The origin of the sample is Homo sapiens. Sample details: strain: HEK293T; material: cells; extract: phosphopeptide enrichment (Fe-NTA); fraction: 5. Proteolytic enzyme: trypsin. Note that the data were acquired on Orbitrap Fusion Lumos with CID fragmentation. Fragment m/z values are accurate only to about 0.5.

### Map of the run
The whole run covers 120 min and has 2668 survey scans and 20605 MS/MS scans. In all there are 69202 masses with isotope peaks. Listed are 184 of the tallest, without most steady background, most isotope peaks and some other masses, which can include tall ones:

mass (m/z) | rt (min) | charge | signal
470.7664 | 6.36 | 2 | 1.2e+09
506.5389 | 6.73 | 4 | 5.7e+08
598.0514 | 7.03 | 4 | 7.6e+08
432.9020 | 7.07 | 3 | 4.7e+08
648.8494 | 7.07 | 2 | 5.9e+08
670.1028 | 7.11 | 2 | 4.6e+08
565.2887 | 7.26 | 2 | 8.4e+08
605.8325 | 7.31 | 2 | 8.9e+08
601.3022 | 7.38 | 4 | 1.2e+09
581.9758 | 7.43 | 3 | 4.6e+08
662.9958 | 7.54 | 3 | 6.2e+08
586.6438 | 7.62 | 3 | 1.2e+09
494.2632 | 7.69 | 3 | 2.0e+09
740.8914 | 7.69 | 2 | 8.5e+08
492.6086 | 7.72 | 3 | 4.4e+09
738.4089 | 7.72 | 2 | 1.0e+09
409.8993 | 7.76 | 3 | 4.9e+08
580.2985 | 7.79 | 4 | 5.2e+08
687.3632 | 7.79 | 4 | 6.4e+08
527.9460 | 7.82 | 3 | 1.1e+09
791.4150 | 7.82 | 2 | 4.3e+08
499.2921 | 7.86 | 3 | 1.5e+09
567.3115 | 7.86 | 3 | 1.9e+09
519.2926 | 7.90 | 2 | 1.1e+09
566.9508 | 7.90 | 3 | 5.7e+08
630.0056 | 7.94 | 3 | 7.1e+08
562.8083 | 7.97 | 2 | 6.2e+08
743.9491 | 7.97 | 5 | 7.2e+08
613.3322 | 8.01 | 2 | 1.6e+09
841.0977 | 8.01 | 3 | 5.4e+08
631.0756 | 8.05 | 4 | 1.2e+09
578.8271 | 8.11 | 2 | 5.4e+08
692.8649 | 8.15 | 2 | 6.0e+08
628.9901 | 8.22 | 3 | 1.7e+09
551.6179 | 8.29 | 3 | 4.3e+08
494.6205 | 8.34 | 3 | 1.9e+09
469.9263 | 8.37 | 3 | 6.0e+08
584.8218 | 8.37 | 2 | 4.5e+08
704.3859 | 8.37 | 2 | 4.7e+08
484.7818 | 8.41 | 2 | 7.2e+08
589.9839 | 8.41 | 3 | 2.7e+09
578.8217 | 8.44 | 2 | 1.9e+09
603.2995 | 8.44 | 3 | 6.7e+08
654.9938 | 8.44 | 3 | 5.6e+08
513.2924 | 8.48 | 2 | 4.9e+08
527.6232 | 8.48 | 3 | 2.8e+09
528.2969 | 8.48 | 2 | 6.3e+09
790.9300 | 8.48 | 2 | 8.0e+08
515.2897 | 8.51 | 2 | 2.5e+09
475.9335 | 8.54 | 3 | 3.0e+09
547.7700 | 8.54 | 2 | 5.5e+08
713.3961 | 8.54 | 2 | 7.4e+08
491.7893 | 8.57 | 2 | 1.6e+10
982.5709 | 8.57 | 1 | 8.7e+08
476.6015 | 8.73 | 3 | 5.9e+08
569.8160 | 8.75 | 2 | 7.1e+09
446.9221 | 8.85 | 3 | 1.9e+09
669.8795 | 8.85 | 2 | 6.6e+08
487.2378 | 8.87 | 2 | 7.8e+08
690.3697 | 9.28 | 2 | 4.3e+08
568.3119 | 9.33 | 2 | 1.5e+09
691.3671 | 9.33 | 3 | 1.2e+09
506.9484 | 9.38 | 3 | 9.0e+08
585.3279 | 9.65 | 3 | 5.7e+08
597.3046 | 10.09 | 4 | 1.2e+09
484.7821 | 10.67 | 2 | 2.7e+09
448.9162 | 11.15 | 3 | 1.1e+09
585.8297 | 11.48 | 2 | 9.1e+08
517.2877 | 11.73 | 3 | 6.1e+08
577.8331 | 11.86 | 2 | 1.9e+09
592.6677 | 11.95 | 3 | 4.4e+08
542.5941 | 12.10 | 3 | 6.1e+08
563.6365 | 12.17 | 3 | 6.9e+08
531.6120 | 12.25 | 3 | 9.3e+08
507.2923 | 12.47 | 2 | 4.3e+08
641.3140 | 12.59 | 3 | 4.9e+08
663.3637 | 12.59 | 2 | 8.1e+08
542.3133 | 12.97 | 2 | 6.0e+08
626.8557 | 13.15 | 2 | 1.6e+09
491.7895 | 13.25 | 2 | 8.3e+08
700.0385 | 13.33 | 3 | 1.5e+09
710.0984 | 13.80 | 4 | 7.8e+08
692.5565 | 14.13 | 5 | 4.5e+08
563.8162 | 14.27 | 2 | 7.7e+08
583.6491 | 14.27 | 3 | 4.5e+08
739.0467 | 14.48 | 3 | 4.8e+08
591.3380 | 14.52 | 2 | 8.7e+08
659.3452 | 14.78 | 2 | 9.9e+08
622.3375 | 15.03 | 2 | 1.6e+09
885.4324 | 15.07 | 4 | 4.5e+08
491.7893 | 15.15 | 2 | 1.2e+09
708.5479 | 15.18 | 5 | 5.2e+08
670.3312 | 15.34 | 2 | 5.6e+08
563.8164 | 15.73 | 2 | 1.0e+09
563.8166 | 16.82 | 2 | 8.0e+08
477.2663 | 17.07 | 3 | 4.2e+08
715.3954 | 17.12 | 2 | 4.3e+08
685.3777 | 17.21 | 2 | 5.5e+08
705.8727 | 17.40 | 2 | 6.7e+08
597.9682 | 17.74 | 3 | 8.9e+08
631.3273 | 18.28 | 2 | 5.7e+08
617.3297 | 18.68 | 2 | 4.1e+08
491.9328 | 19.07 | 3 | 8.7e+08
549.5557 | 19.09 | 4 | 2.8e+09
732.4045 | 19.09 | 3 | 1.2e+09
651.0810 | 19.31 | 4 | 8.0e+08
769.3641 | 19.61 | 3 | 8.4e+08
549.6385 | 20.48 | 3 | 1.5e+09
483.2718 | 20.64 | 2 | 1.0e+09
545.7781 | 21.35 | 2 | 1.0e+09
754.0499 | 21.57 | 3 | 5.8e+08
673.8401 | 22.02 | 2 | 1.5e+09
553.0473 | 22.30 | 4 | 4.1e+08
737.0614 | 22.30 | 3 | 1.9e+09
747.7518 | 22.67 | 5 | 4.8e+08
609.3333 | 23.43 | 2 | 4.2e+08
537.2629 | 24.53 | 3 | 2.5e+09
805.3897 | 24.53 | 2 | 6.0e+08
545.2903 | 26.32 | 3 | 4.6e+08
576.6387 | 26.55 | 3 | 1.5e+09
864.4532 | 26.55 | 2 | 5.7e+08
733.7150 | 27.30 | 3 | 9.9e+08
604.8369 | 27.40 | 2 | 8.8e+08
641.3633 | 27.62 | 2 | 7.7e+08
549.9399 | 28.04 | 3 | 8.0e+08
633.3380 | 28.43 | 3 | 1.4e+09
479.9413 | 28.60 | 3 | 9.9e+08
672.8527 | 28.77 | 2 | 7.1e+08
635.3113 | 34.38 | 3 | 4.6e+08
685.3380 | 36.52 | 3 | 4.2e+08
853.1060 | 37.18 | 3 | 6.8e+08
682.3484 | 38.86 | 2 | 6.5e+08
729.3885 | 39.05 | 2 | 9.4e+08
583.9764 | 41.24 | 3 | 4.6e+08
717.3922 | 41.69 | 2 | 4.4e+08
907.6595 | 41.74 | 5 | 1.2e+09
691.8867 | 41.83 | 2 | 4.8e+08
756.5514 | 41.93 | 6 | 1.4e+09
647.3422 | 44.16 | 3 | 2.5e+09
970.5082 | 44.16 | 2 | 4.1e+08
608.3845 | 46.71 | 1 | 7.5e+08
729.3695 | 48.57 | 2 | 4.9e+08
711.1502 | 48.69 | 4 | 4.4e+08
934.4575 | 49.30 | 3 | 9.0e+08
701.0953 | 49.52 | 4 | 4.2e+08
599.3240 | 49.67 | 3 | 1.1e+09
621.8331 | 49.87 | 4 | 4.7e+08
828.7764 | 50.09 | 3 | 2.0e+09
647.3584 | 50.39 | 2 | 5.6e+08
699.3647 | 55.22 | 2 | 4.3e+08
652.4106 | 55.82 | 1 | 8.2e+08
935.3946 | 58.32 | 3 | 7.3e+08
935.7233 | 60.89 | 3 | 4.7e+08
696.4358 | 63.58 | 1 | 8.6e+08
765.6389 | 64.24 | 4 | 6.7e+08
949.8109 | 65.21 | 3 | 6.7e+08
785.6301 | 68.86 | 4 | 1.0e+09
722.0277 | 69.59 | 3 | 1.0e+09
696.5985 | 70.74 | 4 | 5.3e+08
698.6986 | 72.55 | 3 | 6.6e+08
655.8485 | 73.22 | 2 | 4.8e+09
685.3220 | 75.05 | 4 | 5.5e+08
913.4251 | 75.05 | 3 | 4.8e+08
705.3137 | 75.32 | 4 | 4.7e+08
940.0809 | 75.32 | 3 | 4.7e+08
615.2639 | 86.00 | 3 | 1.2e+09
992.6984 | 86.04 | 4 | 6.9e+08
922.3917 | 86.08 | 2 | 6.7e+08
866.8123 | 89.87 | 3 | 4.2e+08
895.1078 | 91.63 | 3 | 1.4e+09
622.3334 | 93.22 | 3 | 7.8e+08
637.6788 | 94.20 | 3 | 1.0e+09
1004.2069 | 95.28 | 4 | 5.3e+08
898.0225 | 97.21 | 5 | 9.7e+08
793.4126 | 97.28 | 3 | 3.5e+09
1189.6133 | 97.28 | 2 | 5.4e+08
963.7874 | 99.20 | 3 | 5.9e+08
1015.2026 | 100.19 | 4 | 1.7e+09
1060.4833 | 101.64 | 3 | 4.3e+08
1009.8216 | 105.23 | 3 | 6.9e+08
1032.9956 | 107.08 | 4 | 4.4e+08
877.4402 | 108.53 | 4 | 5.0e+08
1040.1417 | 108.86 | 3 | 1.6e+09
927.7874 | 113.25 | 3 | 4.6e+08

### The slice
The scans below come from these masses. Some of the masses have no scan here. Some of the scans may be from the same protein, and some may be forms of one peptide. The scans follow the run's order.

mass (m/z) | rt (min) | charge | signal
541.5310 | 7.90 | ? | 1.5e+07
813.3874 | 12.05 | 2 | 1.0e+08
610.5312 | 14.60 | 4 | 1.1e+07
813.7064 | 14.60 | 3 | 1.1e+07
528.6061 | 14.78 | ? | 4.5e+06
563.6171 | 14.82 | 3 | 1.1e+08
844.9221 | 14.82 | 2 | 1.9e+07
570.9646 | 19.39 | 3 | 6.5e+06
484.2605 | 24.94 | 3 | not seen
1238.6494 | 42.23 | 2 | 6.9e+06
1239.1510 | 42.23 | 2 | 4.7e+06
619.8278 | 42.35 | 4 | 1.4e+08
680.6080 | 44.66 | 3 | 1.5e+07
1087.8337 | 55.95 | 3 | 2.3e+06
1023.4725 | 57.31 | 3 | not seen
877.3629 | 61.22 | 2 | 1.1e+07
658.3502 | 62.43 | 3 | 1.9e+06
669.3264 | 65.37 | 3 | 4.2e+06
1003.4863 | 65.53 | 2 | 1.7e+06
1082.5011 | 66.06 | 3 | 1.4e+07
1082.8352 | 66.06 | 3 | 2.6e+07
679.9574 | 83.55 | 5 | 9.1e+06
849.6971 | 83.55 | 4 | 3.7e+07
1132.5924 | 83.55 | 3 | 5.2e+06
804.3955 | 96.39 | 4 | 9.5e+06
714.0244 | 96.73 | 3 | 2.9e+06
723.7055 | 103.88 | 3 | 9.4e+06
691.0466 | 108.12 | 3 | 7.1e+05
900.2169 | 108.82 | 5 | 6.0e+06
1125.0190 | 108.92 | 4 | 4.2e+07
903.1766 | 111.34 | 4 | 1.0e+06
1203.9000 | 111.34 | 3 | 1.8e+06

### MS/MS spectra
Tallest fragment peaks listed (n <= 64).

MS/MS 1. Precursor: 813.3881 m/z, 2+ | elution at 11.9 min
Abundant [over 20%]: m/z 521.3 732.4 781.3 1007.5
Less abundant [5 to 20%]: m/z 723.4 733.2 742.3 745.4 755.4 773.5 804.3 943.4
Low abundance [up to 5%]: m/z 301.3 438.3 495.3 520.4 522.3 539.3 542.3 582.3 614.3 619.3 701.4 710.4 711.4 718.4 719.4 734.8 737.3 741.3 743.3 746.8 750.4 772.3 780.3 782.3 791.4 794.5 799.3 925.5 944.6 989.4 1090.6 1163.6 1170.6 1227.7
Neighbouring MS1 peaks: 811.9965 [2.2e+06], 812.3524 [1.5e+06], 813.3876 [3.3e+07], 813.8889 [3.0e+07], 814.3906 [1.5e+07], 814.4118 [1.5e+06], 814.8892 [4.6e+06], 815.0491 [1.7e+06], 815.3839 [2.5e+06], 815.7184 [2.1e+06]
Suggested sequence: [+229.1629]-AHT[+79.9663]PTPGIYM[+15.9949]GR (fair); [+229.1629]-AHTPT[+79.9663]PGIYM[+15.9949]GR (speculative)
The peaks do not settle the modification site.
Source protein: Transformer-2 protein homolog alpha (TRA2A, Q13595)
Peak annotations, assuming the first:
y4: 542.3
y9: 1007.5
b1: 301.3
b2: 438.3
y7-H2O: 791.4
y9-H2O: 989.4
y10-H3PO4: 1090.6
y11-H3PO4: 1227.7
y11-H3PO4^2: 614.3
b3-H3PO4: 521.3
b5-H3PO4: 719.4
b5-H2O: 799.3
a7: 943.4
p-H2O^2: 804.3
b3-H3PO4 iso1: 522.3

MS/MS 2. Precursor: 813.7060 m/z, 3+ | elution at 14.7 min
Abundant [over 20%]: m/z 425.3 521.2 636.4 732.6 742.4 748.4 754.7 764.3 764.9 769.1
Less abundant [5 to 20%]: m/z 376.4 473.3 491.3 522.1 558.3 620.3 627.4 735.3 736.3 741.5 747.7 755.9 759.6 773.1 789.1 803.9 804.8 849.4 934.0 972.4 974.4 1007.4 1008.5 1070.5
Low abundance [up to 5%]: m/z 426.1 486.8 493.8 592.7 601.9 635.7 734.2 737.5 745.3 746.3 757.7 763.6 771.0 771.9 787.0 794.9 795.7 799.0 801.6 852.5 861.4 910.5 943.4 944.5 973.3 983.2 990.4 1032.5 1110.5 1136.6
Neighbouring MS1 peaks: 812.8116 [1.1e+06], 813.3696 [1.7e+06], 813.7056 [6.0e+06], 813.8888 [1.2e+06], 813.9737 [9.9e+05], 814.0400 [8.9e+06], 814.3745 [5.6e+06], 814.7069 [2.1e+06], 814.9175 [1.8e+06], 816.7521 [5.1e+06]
Suggested sequence: [+229.1629]-K[+229.1629]FDHESS[+79.9663]PGT[+79.9663]DEDK[+229.1629] (good); [+229.1629]-K[+229.1629]FDHES[+79.9663]SPGT[+79.9663]DEDK[+229.1629] (speculative)
The peaks do not settle the modification site.
Source protein: Peptidyl-prolyl cis-trans isomerase G (PPIG, Q13427)
Peak annotations, assuming the first:
y1: 376.4
y2: 491.3
y3: 620.3
y4: 735.3
y7: 1070.5
b3^2: 425.3
b5^2: 558.3
b11^2: 910.5
b13^2: 1032.5
y2-H2O: 473.3
y7-H3PO4^2: 486.8
b7-H3PO4^2: 636.4
b10-H3PO4^2: 803.9
b11-H3PO4^2: 861.4

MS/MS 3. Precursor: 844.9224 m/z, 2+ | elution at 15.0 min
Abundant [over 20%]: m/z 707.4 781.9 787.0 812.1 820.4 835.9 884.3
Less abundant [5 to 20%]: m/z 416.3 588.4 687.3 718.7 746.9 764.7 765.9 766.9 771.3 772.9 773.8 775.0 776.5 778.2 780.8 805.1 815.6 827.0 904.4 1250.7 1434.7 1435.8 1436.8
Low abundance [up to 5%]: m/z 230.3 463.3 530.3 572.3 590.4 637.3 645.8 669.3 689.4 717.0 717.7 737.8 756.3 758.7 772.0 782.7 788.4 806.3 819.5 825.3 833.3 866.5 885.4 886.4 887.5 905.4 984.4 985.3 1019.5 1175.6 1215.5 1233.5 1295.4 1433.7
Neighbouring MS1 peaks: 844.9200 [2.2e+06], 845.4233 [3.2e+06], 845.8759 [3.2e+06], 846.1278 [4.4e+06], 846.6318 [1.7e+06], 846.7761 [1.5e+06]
Suggested sequence: [+229.1629]-ADRDQS[+79.9663]PFSK[+229.1629] (good)
Source protein: Peptidyl-prolyl cis-trans isomerase G (PPIG, Q13427)
Peak annotations:
y2: 463.3
y4: 707.4
y8^2: 637.3
b2: 416.3
b3: 572.3
b4: 687.3
b5: 815.6
y5-H3PO4: 776.5
y6-H2O: 984.4
y7-H3PO4: 1019.5
y8-H3PO4: 1175.6
y8-H3PO4^2: 588.4
b4-H2O: 669.3
b6-H3PO4: 884.3
b9-H3PO4: 1215.5
p-H2O^2: 835.9
b6-H3PO4 iso1: 885.4

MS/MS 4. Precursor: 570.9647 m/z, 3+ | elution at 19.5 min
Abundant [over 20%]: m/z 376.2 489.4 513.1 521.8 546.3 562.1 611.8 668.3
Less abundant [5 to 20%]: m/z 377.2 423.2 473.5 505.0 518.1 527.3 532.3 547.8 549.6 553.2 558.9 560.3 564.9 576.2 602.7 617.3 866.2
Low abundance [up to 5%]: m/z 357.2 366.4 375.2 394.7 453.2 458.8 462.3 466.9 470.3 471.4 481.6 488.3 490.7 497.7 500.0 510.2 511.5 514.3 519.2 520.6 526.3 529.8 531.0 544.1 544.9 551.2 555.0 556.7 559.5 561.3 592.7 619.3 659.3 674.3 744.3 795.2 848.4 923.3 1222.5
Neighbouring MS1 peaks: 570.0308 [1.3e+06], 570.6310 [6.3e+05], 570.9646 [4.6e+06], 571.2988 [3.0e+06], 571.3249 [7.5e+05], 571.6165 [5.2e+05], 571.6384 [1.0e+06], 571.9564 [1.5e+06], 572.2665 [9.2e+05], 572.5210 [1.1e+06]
Suggested sequence: [+229.1629]-ATS[+79.9663]PEAGGGGGALK[+229.1629] (fair); [+229.1629]-AT[+79.9663]SPEAGGGGGALK[+229.1629] (speculative)
The peaks do not settle the modification site.
Source protein: Mitogen-activated protein kinase kinase kinase 1 (MAP3K1, Q13233)
Peak annotations, assuming the first:
y1: 376.2
y2: 489.4
y3: 560.3
y4: 617.3
y5: 674.3
y7^2: 394.7
y8^2: 423.2
y9^2: 458.8
b5: 795.2
b6: 866.2
b7: 923.3
b8^2: 490.7
b10^2: 547.8
b11^2: 576.2
b12: 1222.5
b12^2: 611.8
b13^2: 668.3
b3-H2O: 551.2
b6-H2O: 848.4
b9-H2O^2: 510.2
b11-H3PO4^2: 527.3
b12-H2O^2: 602.7
b13-H3PO4^2: 619.3
b13-H2O^2: 659.3
p-H2O^3: 564.9
y1 iso1: 377.2
y3 iso1: 561.3

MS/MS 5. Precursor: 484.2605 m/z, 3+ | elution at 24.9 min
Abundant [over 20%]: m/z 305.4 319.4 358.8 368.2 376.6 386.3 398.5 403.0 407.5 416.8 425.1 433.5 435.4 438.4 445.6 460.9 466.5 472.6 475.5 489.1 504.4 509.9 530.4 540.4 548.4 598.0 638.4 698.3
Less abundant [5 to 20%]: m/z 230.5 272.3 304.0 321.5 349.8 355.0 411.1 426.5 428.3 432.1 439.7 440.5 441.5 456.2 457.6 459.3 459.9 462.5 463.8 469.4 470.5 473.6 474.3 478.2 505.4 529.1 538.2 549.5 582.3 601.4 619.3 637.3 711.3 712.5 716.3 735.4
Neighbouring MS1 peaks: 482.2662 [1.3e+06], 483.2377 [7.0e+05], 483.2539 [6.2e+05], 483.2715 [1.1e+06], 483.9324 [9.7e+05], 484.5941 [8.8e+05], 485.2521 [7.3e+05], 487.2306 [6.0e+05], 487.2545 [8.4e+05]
Suggested sequence: [+229.1629]-LGGT[+79.9663]PPADGK[+229.1629] (firm)
Source protein: Zinc finger and BTB domain-containing protein 9 (ZBTB9, Q96C00)
Peak annotations:
y1: 376.6
y2: 433.5
y3: 548.4
y4: 619.3
y5^2: 358.8
y6^2: 407.5
b4: 638.4
b5: 735.4
b6^2: 416.8
b8^2: 509.9
b4-H3PO4: 540.4
b5-H3PO4^2: 319.4
b8-H3PO4^2: 460.9
b5^2 or b6-H3PO4^2: 368.2
y3 iso1: 549.5

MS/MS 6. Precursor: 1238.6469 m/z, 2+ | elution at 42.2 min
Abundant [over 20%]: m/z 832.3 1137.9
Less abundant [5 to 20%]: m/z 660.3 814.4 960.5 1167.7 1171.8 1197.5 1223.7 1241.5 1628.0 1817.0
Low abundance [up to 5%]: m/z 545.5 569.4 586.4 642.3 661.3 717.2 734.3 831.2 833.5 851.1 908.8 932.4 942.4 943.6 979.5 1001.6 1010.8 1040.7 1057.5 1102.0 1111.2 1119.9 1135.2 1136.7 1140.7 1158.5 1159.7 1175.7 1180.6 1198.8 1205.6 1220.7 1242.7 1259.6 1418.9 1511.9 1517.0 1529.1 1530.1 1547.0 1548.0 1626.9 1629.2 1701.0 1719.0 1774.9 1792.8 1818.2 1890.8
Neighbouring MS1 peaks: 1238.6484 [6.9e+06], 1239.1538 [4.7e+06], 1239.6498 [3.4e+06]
Suggested sequence: [+229.1629]-EGEDGDQPTT[+79.9663]PPK[+229.1629]PLK[+229.1629] (firm)
Source protein: DNA ligase 1 (LIG1, P18858)
Peak annotations:
y3: 586.4
y5: 1040.7
y6: 1137.9
y9: 1517.0
y12: 1817.0
b3: 545.5
b4: 660.3
b6: 832.3
b7: 960.5
b9: 1158.5
b13: 1890.8
y6-H2O: 1119.9
y7-H3PO4: 1220.7
y9-H3PO4: 1418.9
y10-H3PO4: 1547.0
y10-NH3: 1628.0
y12-H3PO4: 1719.0
b6-H2O: 814.4
b9-H2O: 1140.7
b10-H3PO4: 1241.5
b13-H3PO4: 1792.8
b4 iso1: 661.3
b6 iso1: 833.5
b9 iso1: 1159.7
b10-H3PO4 iso1: 1242.7
y10-H3PO4 iso1: 1548.0

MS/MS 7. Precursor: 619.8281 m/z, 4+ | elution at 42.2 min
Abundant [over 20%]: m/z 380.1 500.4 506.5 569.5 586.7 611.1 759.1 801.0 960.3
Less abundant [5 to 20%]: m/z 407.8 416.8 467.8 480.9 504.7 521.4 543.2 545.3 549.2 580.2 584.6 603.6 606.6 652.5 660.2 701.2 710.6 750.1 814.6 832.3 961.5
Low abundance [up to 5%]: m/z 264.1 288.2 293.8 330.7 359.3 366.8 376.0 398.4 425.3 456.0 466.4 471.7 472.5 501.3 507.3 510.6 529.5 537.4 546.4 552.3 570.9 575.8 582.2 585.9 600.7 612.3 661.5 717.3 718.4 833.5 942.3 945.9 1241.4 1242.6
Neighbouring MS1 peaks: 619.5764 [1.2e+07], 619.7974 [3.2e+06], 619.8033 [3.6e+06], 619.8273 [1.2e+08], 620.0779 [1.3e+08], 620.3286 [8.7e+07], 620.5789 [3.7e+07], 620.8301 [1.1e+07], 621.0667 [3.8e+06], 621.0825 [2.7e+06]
Same neutral mass as scan 6, at another charge and at about the same time. Recurring here: that scan's b3, b4, b6 and b7.
Suggested sequence: [+229.1629]-EGEDGDQPTT[+79.9663]PPK[+229.1629]PLK[+229.1629] (fair); [+229.1629]-EGEDGDQPT[+79.9663]TPPK[+229.1629]PLK[+229.1629] (speculative)
The peaks do not settle the modification site.
Source protein: DNA ligase 1 (LIG1, P18858)
Peak annotations, assuming the first:
y1: 376.0
y3^2: 293.8
y6^2: 569.5
y8^2: 710.6
y9^2: 759.1
y9^3: 506.5
y10^3: 549.2
b3: 545.3
b4: 660.2
b5: 717.3
b6: 832.3
b6^2: 416.8
b7: 960.3
y7-H3PO4^2: 611.1
b9-H2O^2: 570.9
b10-H3PO4: 1241.4
b3 iso1: 546.4
b5 iso1: 718.4
b7 iso1: 961.5

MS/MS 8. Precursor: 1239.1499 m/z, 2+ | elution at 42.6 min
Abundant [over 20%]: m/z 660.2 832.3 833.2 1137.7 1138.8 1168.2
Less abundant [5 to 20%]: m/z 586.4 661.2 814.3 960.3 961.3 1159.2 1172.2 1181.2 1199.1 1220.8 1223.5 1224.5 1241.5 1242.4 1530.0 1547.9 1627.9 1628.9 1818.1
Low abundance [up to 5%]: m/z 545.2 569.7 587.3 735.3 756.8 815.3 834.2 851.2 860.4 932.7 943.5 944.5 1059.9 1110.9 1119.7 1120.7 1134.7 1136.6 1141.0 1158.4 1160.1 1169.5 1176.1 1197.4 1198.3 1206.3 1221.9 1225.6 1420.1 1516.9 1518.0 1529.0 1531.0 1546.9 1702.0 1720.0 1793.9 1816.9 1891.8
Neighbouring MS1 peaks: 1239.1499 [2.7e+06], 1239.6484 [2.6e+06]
Suggested sequence: [+229.1629]-EGEDGDQPTT[+79.9663]PPK[+229.1629]PLK[+229.1629] at M+1 (fair); [+229.1629]-EGEDGDQ[+0.9840]PTT[+79.9663]PPK[+229.1629]PLK[+229.1629] (speculative)
A deamidated peptide is hard to tell from a heavier isotope of the unmodified one.
Source protein: DNA ligase 1 (LIG1, P18858)
Peak annotations, assuming the first:
y3: 586.4
y6: 1137.7
y9: 1516.9
y12: 1816.9
b3: 545.2
b4: 660.2
b6: 832.3
b7: 960.3
b9: 1158.4
y6-H2O: 1119.7
y7-H3PO4: 1220.8
y10-H3PO4: 1546.9
y10-NH3: 1627.9
b6-H2O: 814.3
b10-H3PO4: 1241.5
y3 iso1: 587.3
b4 iso1: 661.2
b6 iso1: 833.2
b7 iso1: 961.3
y7-H3PO4 iso1: 1221.9

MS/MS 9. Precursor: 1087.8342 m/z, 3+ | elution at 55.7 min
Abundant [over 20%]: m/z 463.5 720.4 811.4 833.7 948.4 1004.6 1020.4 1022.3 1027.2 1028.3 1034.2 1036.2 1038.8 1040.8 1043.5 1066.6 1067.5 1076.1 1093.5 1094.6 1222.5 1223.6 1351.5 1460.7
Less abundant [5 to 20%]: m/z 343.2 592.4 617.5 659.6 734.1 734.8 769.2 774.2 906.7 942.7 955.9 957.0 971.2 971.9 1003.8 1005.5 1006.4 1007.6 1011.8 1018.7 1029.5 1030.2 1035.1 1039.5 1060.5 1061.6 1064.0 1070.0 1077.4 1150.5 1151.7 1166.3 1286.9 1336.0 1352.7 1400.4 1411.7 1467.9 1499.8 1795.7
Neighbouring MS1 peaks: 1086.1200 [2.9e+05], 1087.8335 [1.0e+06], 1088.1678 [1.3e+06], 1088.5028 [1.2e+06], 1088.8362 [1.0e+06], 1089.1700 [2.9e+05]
Suggested sequence: [+229.1629]-LPQQDHTTTTDS[+79.9663]EM[+15.9949]EEPYLQESK[+229.1629] (fair); [+229.1629]-LPQQDHTTTT[+79.9663]DSEM[+15.9949]EEPYLQESK[+229.1629] (speculative); [+229.1629]-LPQQDHTTT[+79.9663]TDSEM[+15.9949]EEPYLQESK[+229.1629] (speculative)
The peaks do not settle the modification site.
Source protein: Polyhomeotic-like protein 2 (PHC2, Q8IXK0)
Peak annotations, assuming the first:
y2: 463.5
y3: 592.4
y4: 720.4
y7: 1093.5
y8: 1222.5
y9: 1351.5
y21^2: 1411.7
b1: 343.2
b5: 811.4
b6: 948.4
b8: 1150.5
b11^2: 734.8
b15^2: 1020.4
b20^2: 1336.0
b21^2: 1400.4
b12-H3PO4^2: 769.2
b15-H3PO4^2: 971.2
b16-H3PO4^2: 1036.2
b16-H2O^2: 1076.1
b18-H3PO4^2: 1166.3
b20-H3PO4^2: 1286.9
y5 or b13-H3PO4^2: 833.7
y13-H3PO4^2 or b14-H3PO4^2: 906.7
y7 iso1: 1094.6
b8 iso1: 1151.7
y8 iso1: 1223.6

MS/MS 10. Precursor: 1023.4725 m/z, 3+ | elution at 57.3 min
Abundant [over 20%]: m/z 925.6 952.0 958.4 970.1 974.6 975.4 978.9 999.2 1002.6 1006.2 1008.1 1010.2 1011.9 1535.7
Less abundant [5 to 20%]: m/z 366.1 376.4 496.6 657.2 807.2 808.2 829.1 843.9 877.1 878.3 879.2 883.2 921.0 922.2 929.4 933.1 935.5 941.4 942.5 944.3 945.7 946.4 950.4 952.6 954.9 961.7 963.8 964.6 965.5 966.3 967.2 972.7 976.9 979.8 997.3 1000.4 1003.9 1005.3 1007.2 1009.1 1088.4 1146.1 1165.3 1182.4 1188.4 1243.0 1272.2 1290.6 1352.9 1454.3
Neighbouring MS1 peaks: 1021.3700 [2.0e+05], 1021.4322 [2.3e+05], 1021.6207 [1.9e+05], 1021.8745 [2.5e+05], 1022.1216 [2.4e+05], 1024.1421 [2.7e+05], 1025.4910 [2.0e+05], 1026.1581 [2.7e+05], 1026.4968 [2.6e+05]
Suggested sequence: [+229.1629]-TTSGQQGIWTS[+79.9663]TESLSSSNSDDNK[+229.1629] (speculative); [+229.1629]-TTSGQQGIWT[+79.9663]STESLSSSNSDDNK[+229.1629] (speculative); [+229.1629]-TTSGQQGIWTST[+79.9663]ESLSSSNSDDNK[+229.1629] (speculative); [+229.1629]-TTSGQQGIWTSTES[+79.9663]LSSSNSDDNK[+229.1629] (speculative)
The peaks do not settle the modification site.
Source protein: KN motif and ankyrin repeat domain-containing protein 1 (KANK1, Q14678)
Peak annotations, assuming the first:
y1: 376.4
y5: 807.2
y7: 1008.1
y9: 1182.4
b8: 1002.6
b9: 1188.4
b13^2: 843.9
b15^2: 944.3
a8: 974.6
y7 iso1: 1009.1

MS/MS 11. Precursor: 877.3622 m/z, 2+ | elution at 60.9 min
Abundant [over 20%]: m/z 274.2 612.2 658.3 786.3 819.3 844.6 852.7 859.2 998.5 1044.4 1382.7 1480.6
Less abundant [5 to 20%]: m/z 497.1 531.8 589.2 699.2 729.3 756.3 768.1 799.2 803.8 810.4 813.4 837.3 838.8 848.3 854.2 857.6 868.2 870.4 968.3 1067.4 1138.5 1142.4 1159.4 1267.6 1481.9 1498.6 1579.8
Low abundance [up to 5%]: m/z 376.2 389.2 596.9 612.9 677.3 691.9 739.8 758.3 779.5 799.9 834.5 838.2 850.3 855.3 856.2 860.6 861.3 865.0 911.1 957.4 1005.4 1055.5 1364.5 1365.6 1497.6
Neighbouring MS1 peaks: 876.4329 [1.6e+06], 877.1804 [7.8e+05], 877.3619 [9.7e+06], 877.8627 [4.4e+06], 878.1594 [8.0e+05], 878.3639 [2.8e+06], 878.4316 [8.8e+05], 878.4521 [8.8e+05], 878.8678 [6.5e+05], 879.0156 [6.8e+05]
Suggested sequence: unknown

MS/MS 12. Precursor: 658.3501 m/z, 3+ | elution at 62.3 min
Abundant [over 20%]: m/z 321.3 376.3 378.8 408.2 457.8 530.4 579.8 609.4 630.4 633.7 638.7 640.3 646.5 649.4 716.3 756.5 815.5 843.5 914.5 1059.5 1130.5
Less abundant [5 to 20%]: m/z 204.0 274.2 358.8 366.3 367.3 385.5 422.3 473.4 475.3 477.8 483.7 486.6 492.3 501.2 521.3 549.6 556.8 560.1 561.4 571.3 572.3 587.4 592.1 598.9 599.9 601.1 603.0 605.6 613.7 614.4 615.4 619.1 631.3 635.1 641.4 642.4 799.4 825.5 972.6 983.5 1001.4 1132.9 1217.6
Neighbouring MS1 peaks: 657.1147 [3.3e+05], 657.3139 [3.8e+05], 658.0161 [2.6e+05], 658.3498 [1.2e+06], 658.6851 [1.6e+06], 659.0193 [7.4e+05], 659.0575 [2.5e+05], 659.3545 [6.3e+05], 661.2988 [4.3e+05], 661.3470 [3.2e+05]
Suggested sequence: [+229.1629]-EWNGVVSESDS[-18.0106]PVK[+229.1629] (good)
Source protein: DNA ligase 1 (LIG1, P18858)
Peak annotations:
y1: 376.3
y2: 475.3
y3: 572.3
y4: 641.4
y4^2: 321.3
y5: 756.5
y5^2: 378.8
y6: 843.5
y6^2: 422.3
y7: 972.6
y7^2: 486.6
y8: 1059.5
y8^2: 530.4
y9^2: 579.8
b4: 716.3
b5: 815.5
b6: 914.5
b6^2: 457.8
b7^2: 501.2
b8: 1130.5
b9: 1217.6
b9^2: 609.4
y6-H2O: 825.5
y7-H2O^2: 477.8
y8-H2O^2: 521.3
b7-H2O: 983.5
b7-H2O^2: 492.3
b8-H2O^2: 556.8

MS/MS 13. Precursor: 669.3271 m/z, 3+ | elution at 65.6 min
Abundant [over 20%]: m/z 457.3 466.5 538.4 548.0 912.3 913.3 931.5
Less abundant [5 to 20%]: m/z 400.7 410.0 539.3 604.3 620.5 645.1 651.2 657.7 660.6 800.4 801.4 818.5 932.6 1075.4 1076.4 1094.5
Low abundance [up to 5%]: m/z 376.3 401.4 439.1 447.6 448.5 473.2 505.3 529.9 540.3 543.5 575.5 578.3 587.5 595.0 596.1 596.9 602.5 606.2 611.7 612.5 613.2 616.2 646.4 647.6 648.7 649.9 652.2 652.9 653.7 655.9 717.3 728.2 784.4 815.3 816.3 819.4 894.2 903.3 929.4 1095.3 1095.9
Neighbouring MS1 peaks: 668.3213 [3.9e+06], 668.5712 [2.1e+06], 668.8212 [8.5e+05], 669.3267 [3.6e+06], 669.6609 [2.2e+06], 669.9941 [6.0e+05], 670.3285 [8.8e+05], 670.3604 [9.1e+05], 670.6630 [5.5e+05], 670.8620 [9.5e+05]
Suggested sequence: [+229.1629]-VTSSITIYPSDSSS[+79.9663]PR (good)
Source protein: Leucine zipper protein 1 (LUZP1, Q86V48)
Peak annotations:
y3: 439.1
y5: 613.2
y6: 728.2
y7: 815.3
y8: 912.3
y9: 1075.4
y9^2: 538.4
y11^2: 645.1
b4: 604.3
b6: 818.5
b7: 931.5
b7^2: 466.5
b8: 1094.5
b8^2: 548.0
b13^2: 784.4
y12-H3PO4^2: 652.9
b6-H2O: 800.4
b6-H2O iso1: 801.4
y7 iso1: 816.3
b6 iso1: 819.4
y8 iso1: 913.3
b7 iso1: 932.6
y9 iso1: 1076.4
b8 iso1: 1095.3

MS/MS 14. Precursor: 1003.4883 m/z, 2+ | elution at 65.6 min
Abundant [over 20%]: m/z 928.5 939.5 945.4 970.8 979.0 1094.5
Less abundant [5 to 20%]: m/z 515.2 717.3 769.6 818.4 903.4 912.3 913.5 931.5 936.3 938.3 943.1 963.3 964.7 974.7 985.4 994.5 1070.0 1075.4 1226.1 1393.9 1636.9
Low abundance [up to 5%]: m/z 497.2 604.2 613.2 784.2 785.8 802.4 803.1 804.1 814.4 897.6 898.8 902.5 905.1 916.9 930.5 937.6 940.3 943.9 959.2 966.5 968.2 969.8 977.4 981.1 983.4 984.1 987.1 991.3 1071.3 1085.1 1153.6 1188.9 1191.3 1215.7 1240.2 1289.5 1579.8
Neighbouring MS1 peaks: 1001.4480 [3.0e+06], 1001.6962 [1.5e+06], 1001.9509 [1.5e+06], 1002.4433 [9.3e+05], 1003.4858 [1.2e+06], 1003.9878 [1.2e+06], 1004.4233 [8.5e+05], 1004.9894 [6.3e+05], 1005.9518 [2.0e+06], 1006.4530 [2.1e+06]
The same neutral mass as scan 13, in a different charge state and at about the same time. Shared peaks include scan 13's b4, b6, b7, b8, y5, y8 and y9.
Suggested sequence: [+229.1629]-VTSSITIYPSDSSS[+79.9663]PR (fair); [+229.1629]-VTSSITIYPSDS[+79.9663]SSPR (speculative); [+229.1629]-VTSSITIYPSDSS[+79.9663]SPR (speculative)
The peaks do not settle the modification site.
Source protein: Leucine zipper protein 1 (LUZP1, Q86V48)
Peak annotations, assuming the first:
y5: 613.2
y8: 912.3
y9: 1075.4
y11: 1289.5
b4: 604.2
b6: 818.4
b7: 931.5
b8: 1094.5
y5-H3PO4: 515.2
y8-H3PO4: 814.4
y9-H3PO4: 977.4
y15-H3PO4: 1579.8
b7-H2O: 913.5
b14-H3PO4: 1636.9
a7: 903.4
p-H2O^2: 994.5

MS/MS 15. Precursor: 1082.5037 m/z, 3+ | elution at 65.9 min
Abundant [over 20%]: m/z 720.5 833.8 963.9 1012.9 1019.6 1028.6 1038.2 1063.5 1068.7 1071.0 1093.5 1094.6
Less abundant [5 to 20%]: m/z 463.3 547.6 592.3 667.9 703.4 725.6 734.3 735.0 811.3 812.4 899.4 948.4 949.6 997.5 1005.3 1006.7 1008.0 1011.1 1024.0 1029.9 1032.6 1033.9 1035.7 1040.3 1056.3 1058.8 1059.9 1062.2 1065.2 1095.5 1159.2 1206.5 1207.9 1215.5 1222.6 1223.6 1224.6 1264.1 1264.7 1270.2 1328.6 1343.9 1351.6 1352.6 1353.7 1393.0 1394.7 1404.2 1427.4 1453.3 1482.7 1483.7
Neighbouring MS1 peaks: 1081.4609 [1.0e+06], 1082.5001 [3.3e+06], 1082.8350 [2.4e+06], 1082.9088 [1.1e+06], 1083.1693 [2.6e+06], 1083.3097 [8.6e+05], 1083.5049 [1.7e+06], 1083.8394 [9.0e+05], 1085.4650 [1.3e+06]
Suggested sequence: [+229.1629]-LPQQDHTTT[+79.9663]TDSEMEEPYLQESK[+229.1629] (speculative); [+229.1629]-LPQQDHTTTT[+79.9663]DSEMEEPYLQESK[+229.1629] (speculative); [+229.1629]-LPQQDHTT[+79.9663]TTDSEMEEPYLQESK[+229.1629] (speculative); [+229.1629]-LPQQDHTTTTDS[+79.9663]EMEEPYLQESK[+229.1629] (speculative)
The peaks do not settle the modification site.
Source protein: Polyhomeotic-like protein 2 (PHC2, Q8IXK0)
Peak annotations, assuming the first:
y2: 463.3
y3: 592.3
y4: 720.5
y7: 1093.5
y8: 1222.6
y9: 1351.6
y10: 1482.7
b5: 811.3
b6: 948.4
b15^2: 1012.9
y4-NH3: 703.4
y21-H2O^2: 1394.7
b7-NH3: 1032.6
b10-H3PO4^2: 667.9
b11-H3PO4^2: 725.6
b13-H3PO4^2 or y5: 833.8
y8 iso1: 1223.6
y10 iso1: 1483.7

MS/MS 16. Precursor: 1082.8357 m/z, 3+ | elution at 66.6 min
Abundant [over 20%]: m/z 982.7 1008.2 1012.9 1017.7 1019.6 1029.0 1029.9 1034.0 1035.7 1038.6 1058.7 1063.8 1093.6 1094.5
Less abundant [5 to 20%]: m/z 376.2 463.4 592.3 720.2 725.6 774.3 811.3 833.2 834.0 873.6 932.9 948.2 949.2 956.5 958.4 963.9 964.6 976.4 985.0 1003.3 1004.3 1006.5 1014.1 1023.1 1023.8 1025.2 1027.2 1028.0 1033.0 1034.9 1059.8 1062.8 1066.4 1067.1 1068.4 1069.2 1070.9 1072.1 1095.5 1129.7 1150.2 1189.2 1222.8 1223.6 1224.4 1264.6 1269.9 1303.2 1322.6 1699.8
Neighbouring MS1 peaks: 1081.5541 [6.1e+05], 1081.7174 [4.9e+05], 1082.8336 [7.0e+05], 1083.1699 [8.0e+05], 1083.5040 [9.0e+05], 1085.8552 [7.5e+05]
Suggested sequence: [+229.1629]-LPQQDHTTTT[+79.9663]DSEMEEPYLQESK[+229.1629] at M+1 (speculative); [+229.1629]-LPQQDHT[+79.9663]TTTDSEMEEPYLQESK[+229.1629] at M+1 (speculative); [+229.1629]-LPQQDHTTT[+79.9663]TDSEMEEPYLQESK[+229.1629] at M+1 (speculative); [+229.1629]-LPQQDHTT[+79.9663]TTDSEMEEPYLQESK[+229.1629] at M+1 (speculative)
The peaks do not settle the modification site.
Source protein: Polyhomeotic-like protein 2 (PHC2, Q8IXK0)
Peak annotations, assuming the first:
y1: 376.2
y2: 463.4
y3: 592.3
y4: 720.2
y7: 1093.6
y8: 1222.8
b5: 811.3
b11^2: 774.3
b14^2: 948.2
b15^2: 1012.9
b11-H3PO4^2: 725.6
b13-H2O^2: 873.6
b15-H3PO4^2: 963.9
y8 iso1: 1223.6

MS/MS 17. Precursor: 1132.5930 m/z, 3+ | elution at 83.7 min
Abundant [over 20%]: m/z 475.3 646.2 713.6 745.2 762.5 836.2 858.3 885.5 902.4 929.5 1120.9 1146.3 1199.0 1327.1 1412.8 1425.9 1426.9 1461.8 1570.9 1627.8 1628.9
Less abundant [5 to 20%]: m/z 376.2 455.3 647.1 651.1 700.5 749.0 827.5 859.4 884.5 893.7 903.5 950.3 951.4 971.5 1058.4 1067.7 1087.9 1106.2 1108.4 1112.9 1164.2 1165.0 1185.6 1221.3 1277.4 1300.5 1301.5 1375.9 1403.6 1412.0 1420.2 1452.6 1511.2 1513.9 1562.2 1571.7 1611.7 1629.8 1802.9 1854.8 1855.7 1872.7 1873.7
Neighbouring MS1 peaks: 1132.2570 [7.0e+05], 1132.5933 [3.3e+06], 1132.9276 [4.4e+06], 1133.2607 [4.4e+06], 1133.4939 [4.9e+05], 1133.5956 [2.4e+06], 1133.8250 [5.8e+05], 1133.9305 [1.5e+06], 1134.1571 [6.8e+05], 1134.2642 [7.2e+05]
Suggested sequence: [+229.1629]-TEADVLAENQVLDSSAPK[+229.1629]S[+79.9663]PSQDVK[+229.1629] (firm)
Source protein: FMR1-interacting protein NUFIP1 (NUFIP1, Q9UHK0)
Peak annotations:
y1: 376.2
y2: 475.3
y6: 902.4
y9^2: 762.5
y16^2: 1112.9
y21^2: 1375.9
b4: 646.2
b5: 745.2
b6: 858.3
b7: 929.5
b8: 1058.4
b10: 1300.5
b13: 1627.8
b16: 1872.7
b18^2: 1164.2
b22^2: 1403.6
b24^2: 1511.2
y7-H3PO4: 971.5
y9-H3PO4: 1425.9
y10-H3PO4^2: 749.0
y12-H3PO4^2: 836.2
y20-H3PO4^2: 1277.4
y21-H3PO4^2: 1327.1
b16-H2O: 1854.8
b19-H3PO4^2: 1199.0
b23-H3PO4^2: 1412.0
y9-H3PO4^2 or y8^2: 713.6
y6-H2O or y20^3: 884.5
b4 iso1: 647.1
b6 iso1: 859.4
y6 iso1: 903.5
y9-H3PO4 iso1: 1426.9
b13 iso1: 1628.9
b16-H2O iso1: 1855.7
b16 iso1: 1873.7

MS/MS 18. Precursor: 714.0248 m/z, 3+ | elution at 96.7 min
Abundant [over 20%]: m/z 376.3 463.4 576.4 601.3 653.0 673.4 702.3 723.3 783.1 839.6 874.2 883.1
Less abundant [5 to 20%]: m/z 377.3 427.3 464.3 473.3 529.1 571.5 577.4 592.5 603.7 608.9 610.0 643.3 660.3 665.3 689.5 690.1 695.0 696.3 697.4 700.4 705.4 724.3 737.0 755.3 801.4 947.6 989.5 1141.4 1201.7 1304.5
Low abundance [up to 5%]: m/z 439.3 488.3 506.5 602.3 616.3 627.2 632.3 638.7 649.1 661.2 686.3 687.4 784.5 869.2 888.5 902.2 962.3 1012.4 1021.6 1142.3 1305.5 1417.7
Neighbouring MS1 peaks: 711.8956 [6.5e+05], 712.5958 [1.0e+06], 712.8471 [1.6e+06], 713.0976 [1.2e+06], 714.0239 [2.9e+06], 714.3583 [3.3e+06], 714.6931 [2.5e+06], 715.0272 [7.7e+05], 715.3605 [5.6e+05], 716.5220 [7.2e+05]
Suggested sequence: [+229.1629]-SQES[+79.9663]DGVEYIFISK[+229.1629] (tentative); [+229.1629]-S[+79.9663]QESDGVEYIFISK[+229.1629] (tentative)
The peaks do not settle the modification site.
Source protein: MAGUK p55 subfamily member 7 (MPP7, Q5T2T1)
Peak annotations, assuming the first:
y1: 376.3
y2: 463.4
y3: 576.4
b7: 1012.4
b8: 1141.4
b8^2: 571.5
b9: 1304.5
b9^2: 653.0
b10: 1417.7
b11^2: 783.1
b12^2: 839.6
b13^2: 883.1
y4-H2O: 705.4
b2-H2O: 427.3
b4-H3PO4: 643.3
b9-H3PO4^2: 603.7
b10-H3PO4^2: 660.3
b4-H2O or y4: 723.3
y1 iso1: 377.3
y2 iso1: 464.3
y3 iso1: 577.4
b8 iso1: 1142.3
b9 iso1: 1305.5

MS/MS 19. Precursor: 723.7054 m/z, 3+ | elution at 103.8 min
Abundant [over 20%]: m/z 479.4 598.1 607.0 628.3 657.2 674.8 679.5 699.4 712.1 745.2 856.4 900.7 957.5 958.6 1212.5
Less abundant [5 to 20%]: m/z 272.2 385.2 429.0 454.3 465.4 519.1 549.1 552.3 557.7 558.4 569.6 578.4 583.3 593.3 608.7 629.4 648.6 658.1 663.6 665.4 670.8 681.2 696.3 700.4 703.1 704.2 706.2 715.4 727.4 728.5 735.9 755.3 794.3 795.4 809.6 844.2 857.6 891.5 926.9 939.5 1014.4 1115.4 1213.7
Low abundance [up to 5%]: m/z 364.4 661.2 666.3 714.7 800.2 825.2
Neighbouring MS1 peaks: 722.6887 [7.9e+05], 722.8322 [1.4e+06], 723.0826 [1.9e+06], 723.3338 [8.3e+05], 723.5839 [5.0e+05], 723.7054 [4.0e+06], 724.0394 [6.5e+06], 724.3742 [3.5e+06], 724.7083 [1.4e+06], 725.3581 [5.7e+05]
Suggested sequence: [+229.1629]-LDGLVETPTGYIES[+79.9663]LPR (fair); [+229.1629]-LDGLVETPT[+79.9663]GYIESLPR (speculative)
The peaks do not settle the modification site.
Source protein: Nucleosome assembly protein 1-like 1 (NAP1L1, P55209)
Peak annotations, assuming the first:
y2: 272.2
y3: 385.2
y4: 552.3
y5: 681.2
y6: 794.3
y8: 1014.4
y9: 1115.4
y9^2: 558.4
y10: 1212.5
y11^2: 657.2
b4: 628.3
b5: 727.4
b9^2: 578.4
b12^2: 745.2
b13^2: 809.6
y4-H3PO4: 454.3
y5-H3PO4: 583.3
y6-H3PO4: 696.3
y10-H3PO4^2: 557.7
b11-H2O^2: 679.5
b12-H2O^2: 735.9
b14-H3PO4^2: 844.2
b15-H3PO4^2: 900.7
a5: 699.4
y7^2 or b7^2: 479.4
b10^2 or y10^2: 607.0
b6 or y15^2: 856.4
b7 or y7: 957.5
b4 iso1: 629.4
b5 iso1: 728.5
y6 iso1: 795.4
y10 iso1: 1213.7

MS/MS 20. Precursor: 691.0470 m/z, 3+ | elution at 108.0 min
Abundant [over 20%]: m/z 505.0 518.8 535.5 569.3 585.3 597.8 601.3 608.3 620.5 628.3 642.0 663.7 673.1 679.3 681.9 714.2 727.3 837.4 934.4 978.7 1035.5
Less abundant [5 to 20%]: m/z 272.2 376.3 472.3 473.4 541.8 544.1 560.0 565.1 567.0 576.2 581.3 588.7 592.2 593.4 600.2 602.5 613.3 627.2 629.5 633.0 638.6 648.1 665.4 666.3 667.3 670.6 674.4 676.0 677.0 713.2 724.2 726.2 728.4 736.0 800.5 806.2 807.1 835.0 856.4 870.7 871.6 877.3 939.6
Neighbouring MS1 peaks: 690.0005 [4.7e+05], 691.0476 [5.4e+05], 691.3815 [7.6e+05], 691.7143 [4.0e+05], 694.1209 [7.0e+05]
Suggested sequence: [+229.1629]-LDGLVET[-18.0106]PTGYIESLPR (good)
Source protein: Nucleosome assembly protein 1-like 1 (NAP1L1, P55209)
Peak annotations:
y2: 272.2
y4: 472.3
y5: 601.3
y6: 714.2
y7: 877.3
y8: 934.4
y9: 1035.5
y11^2: 608.3
y12^2: 673.1
b4: 628.3
b5: 727.3
b6: 856.4
b9^2: 569.3
b10^2: 597.8
b11^2: 679.3
b12^2: 736.0
b13^2: 800.5
y12-H2O^2: 663.7
b14-H2O^2: 835.0
y5 iso1: 602.5
b4 iso1: 629.5
b5 iso1: 728.4

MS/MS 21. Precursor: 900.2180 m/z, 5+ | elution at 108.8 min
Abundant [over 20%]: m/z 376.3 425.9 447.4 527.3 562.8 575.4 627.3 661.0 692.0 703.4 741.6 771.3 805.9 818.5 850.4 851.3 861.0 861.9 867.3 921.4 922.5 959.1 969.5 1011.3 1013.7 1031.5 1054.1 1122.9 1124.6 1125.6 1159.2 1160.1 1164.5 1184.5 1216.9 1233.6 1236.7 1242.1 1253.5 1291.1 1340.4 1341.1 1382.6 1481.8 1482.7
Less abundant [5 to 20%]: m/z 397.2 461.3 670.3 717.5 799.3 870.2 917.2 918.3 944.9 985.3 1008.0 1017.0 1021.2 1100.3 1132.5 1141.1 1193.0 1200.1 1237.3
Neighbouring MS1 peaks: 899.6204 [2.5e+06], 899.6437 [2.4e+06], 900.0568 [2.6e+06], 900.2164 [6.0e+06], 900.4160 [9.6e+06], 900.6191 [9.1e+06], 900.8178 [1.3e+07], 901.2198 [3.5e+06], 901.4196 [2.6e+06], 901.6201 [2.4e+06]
Suggested sequence: [+229.1629]-APEPEEEIEEVEES[+79.9663]EDEGEDPALDSLSQAIAFQQAK[+229.1629] (good)
Source protein: Zinc finger CCHC-type and RNA-binding motif-containing protein 1 (ZCRB1, Q8TBF4)
Peak annotations:
y1: 376.3
y2: 447.4
y3: 575.4
y4: 703.4
y5: 850.4
y5^2: 425.9
y6: 921.4
y6^2: 461.3
y10^2: 661.0
y11^2: 717.5
y13^2: 818.5
y16^2: 959.1
b3: 527.3
b8: 1124.6
b9: 1253.5
b10: 1382.6
b11: 1481.8
b20^2: 1291.1
b19-H3PO4^2: 1184.5
b20-H3PO4^2: 1242.1
y9 or b19^2: 1233.6
y6 iso1: 922.5
b11 iso1: 1482.7

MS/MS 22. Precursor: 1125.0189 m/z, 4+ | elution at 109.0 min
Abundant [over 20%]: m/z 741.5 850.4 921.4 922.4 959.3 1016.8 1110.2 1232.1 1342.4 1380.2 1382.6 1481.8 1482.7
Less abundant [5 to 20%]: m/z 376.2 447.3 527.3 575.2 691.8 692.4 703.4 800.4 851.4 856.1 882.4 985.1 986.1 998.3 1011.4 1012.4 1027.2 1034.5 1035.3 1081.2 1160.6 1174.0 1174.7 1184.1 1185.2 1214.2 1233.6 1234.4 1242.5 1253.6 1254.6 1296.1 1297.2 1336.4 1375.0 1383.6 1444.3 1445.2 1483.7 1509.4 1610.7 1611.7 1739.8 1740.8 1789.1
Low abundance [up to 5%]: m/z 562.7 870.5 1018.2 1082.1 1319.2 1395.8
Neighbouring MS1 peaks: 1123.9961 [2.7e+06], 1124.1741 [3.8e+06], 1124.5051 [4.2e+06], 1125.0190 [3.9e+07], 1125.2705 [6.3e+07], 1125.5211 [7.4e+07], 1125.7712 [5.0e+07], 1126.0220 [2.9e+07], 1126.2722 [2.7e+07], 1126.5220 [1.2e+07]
The same neutral mass as scan 21, in a different charge state and at about the same time. The peaks in common include that scan's b11, y1, y2, y3, y4, y5, y6 and y16^2.
Suggested sequence: [+229.1629]-APEPEEEIEEVEES[+79.9663]EDEGEDPALDSLSQAIAFQQAK[+229.1629] (good)
Source protein: Zinc finger CCHC-type and RNA-binding motif-containing protein 1 (ZCRB1, Q8TBF4)
Peak annotations:
y1: 376.2
y2: 447.3
y3: 575.2
y4: 703.4
y5: 850.4
y6: 921.4
y7: 1034.5
y9: 1233.6
y16^2: 959.3
y17^2: 1016.8
y18^2: 1081.2
y20^2: 1174.0
y21^2: 1232.1
y22^2: 1296.1
y24^2: 1444.3
b3: 527.3
b6: 882.4
b7: 1011.4
b8^2: 562.7
b9: 1253.6
b10: 1382.6
b10^2: 691.8
b11: 1481.8
b11^2: 741.5
b12: 1610.7
b13: 1739.8
b13^2: 870.5
b22^2: 1375.0
y26-H3PO4^2: 1509.4
b20-H3PO4^2: 1242.5
y5 iso1: 851.4
y6 iso1: 922.4
b7 iso1: 1012.4
y7 iso1: 1035.3
b9 iso1: 1254.6
b10 iso1: 1383.6
b11 iso1: 1482.7
b12 iso1: 1611.7
b13 iso1: 1740.8

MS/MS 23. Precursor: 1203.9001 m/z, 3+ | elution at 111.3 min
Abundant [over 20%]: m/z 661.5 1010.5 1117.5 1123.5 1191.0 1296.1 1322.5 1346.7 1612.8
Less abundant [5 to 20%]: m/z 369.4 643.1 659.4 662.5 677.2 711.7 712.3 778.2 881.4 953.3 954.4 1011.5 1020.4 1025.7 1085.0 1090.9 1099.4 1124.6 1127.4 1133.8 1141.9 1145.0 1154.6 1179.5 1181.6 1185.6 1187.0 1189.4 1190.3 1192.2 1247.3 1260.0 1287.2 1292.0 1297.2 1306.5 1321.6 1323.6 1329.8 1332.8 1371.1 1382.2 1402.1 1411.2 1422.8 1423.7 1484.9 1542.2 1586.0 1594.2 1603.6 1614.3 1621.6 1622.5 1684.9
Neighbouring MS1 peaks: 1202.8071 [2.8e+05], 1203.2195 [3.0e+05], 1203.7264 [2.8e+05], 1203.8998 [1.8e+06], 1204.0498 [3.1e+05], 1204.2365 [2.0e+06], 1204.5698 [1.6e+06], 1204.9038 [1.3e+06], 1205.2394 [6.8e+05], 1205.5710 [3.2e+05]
Suggested sequence: [+42.0106]-AEPTSDFETPIGWHAS[+79.9663]PELTPTLGPLSDTAPPR (firm)
Source protein: FMR1-interacting protein NUFIP1 (NUFIP1, Q9UHK0)
Peak annotations:
y3: 369.4
y9: 953.3
y10: 1010.5
y11: 1123.5
y13: 1321.6
y13^2: 661.5
y14: 1422.8
y17^2: 881.4
y22^2: 1191.0
y24^2: 1296.1
b6: 643.1
b9: 1020.4
b10: 1117.5
b29^2: 1586.0
b30^2: 1621.6
y22-H2O^2: 1181.6
b10-H2O: 1099.4
y30^3 or y31-H3PO4^3: 1090.9
b20^2 or b21-H3PO4^2: 1145.0
b23-H2O^2 or b23-NH3^2: 1292.0
y26-NH3^2 or y26-H2O^2: 1402.1
y9 iso1: 954.4
y10 iso1: 1011.5
y11 iso1: 1124.6
y14 iso1: 1423.7

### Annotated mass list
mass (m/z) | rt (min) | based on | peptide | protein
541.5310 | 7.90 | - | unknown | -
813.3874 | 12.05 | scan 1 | [+229.1629]-AHT[+79.9663]PTPGIYM[+15.9949]GR (site uncertain) | TRA2A
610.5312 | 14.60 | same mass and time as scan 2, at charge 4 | [+229.1629]-K[+229.1629]FDHESS[+79.9663]PGT[+79.9663]DEDK[+229.1629] (site uncertain) | PPIG
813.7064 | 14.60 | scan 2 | [+229.1629]-K[+229.1629]FDHESS[+79.9663]PGT[+79.9663]DEDK[+229.1629] (site uncertain) | PPIG
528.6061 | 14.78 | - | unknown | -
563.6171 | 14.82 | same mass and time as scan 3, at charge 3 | [+229.1629]-ADRDQS[+79.9663]PFSK[+229.1629] | PPIG
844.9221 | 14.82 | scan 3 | [+229.1629]-ADRDQS[+79.9663]PFSK[+229.1629] | PPIG
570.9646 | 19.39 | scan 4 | [+229.1629]-ATS[+79.9663]PEAGGGGGALK[+229.1629] (site uncertain) | MAP3K1
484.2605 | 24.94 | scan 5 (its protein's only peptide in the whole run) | [+229.1629]-LGGT[+79.9663]PPADGK[+229.1629] | ZBTB9 (rests on one peptide)
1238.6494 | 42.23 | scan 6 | [+229.1629]-EGEDGDQPTT[+79.9663]PPK[+229.1629]PLK[+229.1629] | LIG1
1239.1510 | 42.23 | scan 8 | [+229.1629]-EGEDGDQPTT[+79.9663]PPK[+229.1629]PLK[+229.1629] at M+1 (uncertain) | LIG1
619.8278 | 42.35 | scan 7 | [+229.1629]-EGEDGDQPTT[+79.9663]PPK[+229.1629]PLK[+229.1629] (site uncertain) | LIG1
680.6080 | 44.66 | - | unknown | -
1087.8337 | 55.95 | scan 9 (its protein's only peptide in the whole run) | [+229.1629]-LPQQDHTTTTDS[+79.9663]EM[+15.9949]EEPYLQESK[+229.1629] (site uncertain) | PHC2 (rests on one peptide)
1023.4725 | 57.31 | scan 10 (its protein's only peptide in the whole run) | [+229.1629]-TTSGQQGIWTS[+79.9663]TESLSSSNSDDNK[+229.1629] (site uncertain) | KANK1 (rests on one peptide)
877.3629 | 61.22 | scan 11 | unknown | -
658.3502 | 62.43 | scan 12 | [+229.1629]-EWNGVVSESDS[-18.0106]PVK[+229.1629] | LIG1
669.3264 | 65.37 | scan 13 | [+229.1629]-VTSSITIYPSDSSS[+79.9663]PR | LUZP1
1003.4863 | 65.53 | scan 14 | [+229.1629]-VTSSITIYPSDSSS[+79.9663]PR (site uncertain) | LUZP1
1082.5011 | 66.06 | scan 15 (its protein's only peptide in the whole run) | [+229.1629]-LPQQDHTTT[+79.9663]TDSEMEEPYLQESK[+229.1629] (site uncertain) | PHC2 (rests on one peptide)
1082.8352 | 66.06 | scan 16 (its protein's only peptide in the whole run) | [+229.1629]-LPQQDHTTTT[+79.9663]DSEMEEPYLQESK[+229.1629] at M+1 (site uncertain) | PHC2 (rests on one peptide)
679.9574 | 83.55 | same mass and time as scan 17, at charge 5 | [+229.1629]-TEADVLAENQVLDSSAPK[+229.1629]S[+79.9663]PSQDVK[+229.1629] | NUFIP1
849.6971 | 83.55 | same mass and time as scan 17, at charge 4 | [+229.1629]-TEADVLAENQVLDSSAPK[+229.1629]S[+79.9663]PSQDVK[+229.1629] | NUFIP1
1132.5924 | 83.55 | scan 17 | [+229.1629]-TEADVLAENQVLDSSAPK[+229.1629]S[+79.9663]PSQDVK[+229.1629] | NUFIP1
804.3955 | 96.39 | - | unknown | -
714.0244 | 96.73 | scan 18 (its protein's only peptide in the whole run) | [+229.1629]-SQES[+79.9663]DGVEYIFISK[+229.1629] (site uncertain) | MPP7 (rests on one peptide)
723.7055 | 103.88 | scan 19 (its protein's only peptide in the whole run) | [+229.1629]-LDGLVETPTGYIES[+79.9663]LPR (site uncertain) | NAP1L1 (rests on one peptide)
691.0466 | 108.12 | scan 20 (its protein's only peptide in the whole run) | [+229.1629]-LDGLVET[-18.0106]PTGYIESLPR | NAP1L1 (rests on one peptide)
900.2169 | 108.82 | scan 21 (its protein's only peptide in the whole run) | [+229.1629]-APEPEEEIEEVEES[+79.9663]EDEGEDPALDSLSQAIAFQQAK[+229.1629] | ZCRB1 (rests on one peptide)
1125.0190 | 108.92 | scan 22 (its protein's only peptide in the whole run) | [+229.1629]-APEPEEEIEEVEES[+79.9663]EDEGEDPALDSLSQAIAFQQAK[+229.1629] | ZCRB1 (rests on one peptide)
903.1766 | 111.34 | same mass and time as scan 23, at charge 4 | [+42.0106]-AEPTSDFETPIGWHAS[+79.9663]PELTPTLGPLSDTAPPR | NUFIP1
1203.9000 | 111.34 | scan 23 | [+42.0106]-AEPTSDFETPIGWHAS[+79.9663]PELTPTLGPLSDTAPPR | NUFIP1

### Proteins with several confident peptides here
- Scans 2 and 3: 2 peptides of Peptidyl-prolyl cis-trans isomerase G (PPIG, Q13427). These scans cover residues 682-691 and 739-752 of its 754 residues.
- Scans 6, 7, 8 and 12: 2 peptides of DNA ligase 1 (LIG1, P18858). These scans cover residues 41-54 and 174-189 of its 919 residues.
- Scans 17 and 23: 2 peptides of FMR1-interacting protein NUFIP1 (NUFIP1, Q9UHK0). These scans cover residues 2-34 and 385-409 of its 495 residues.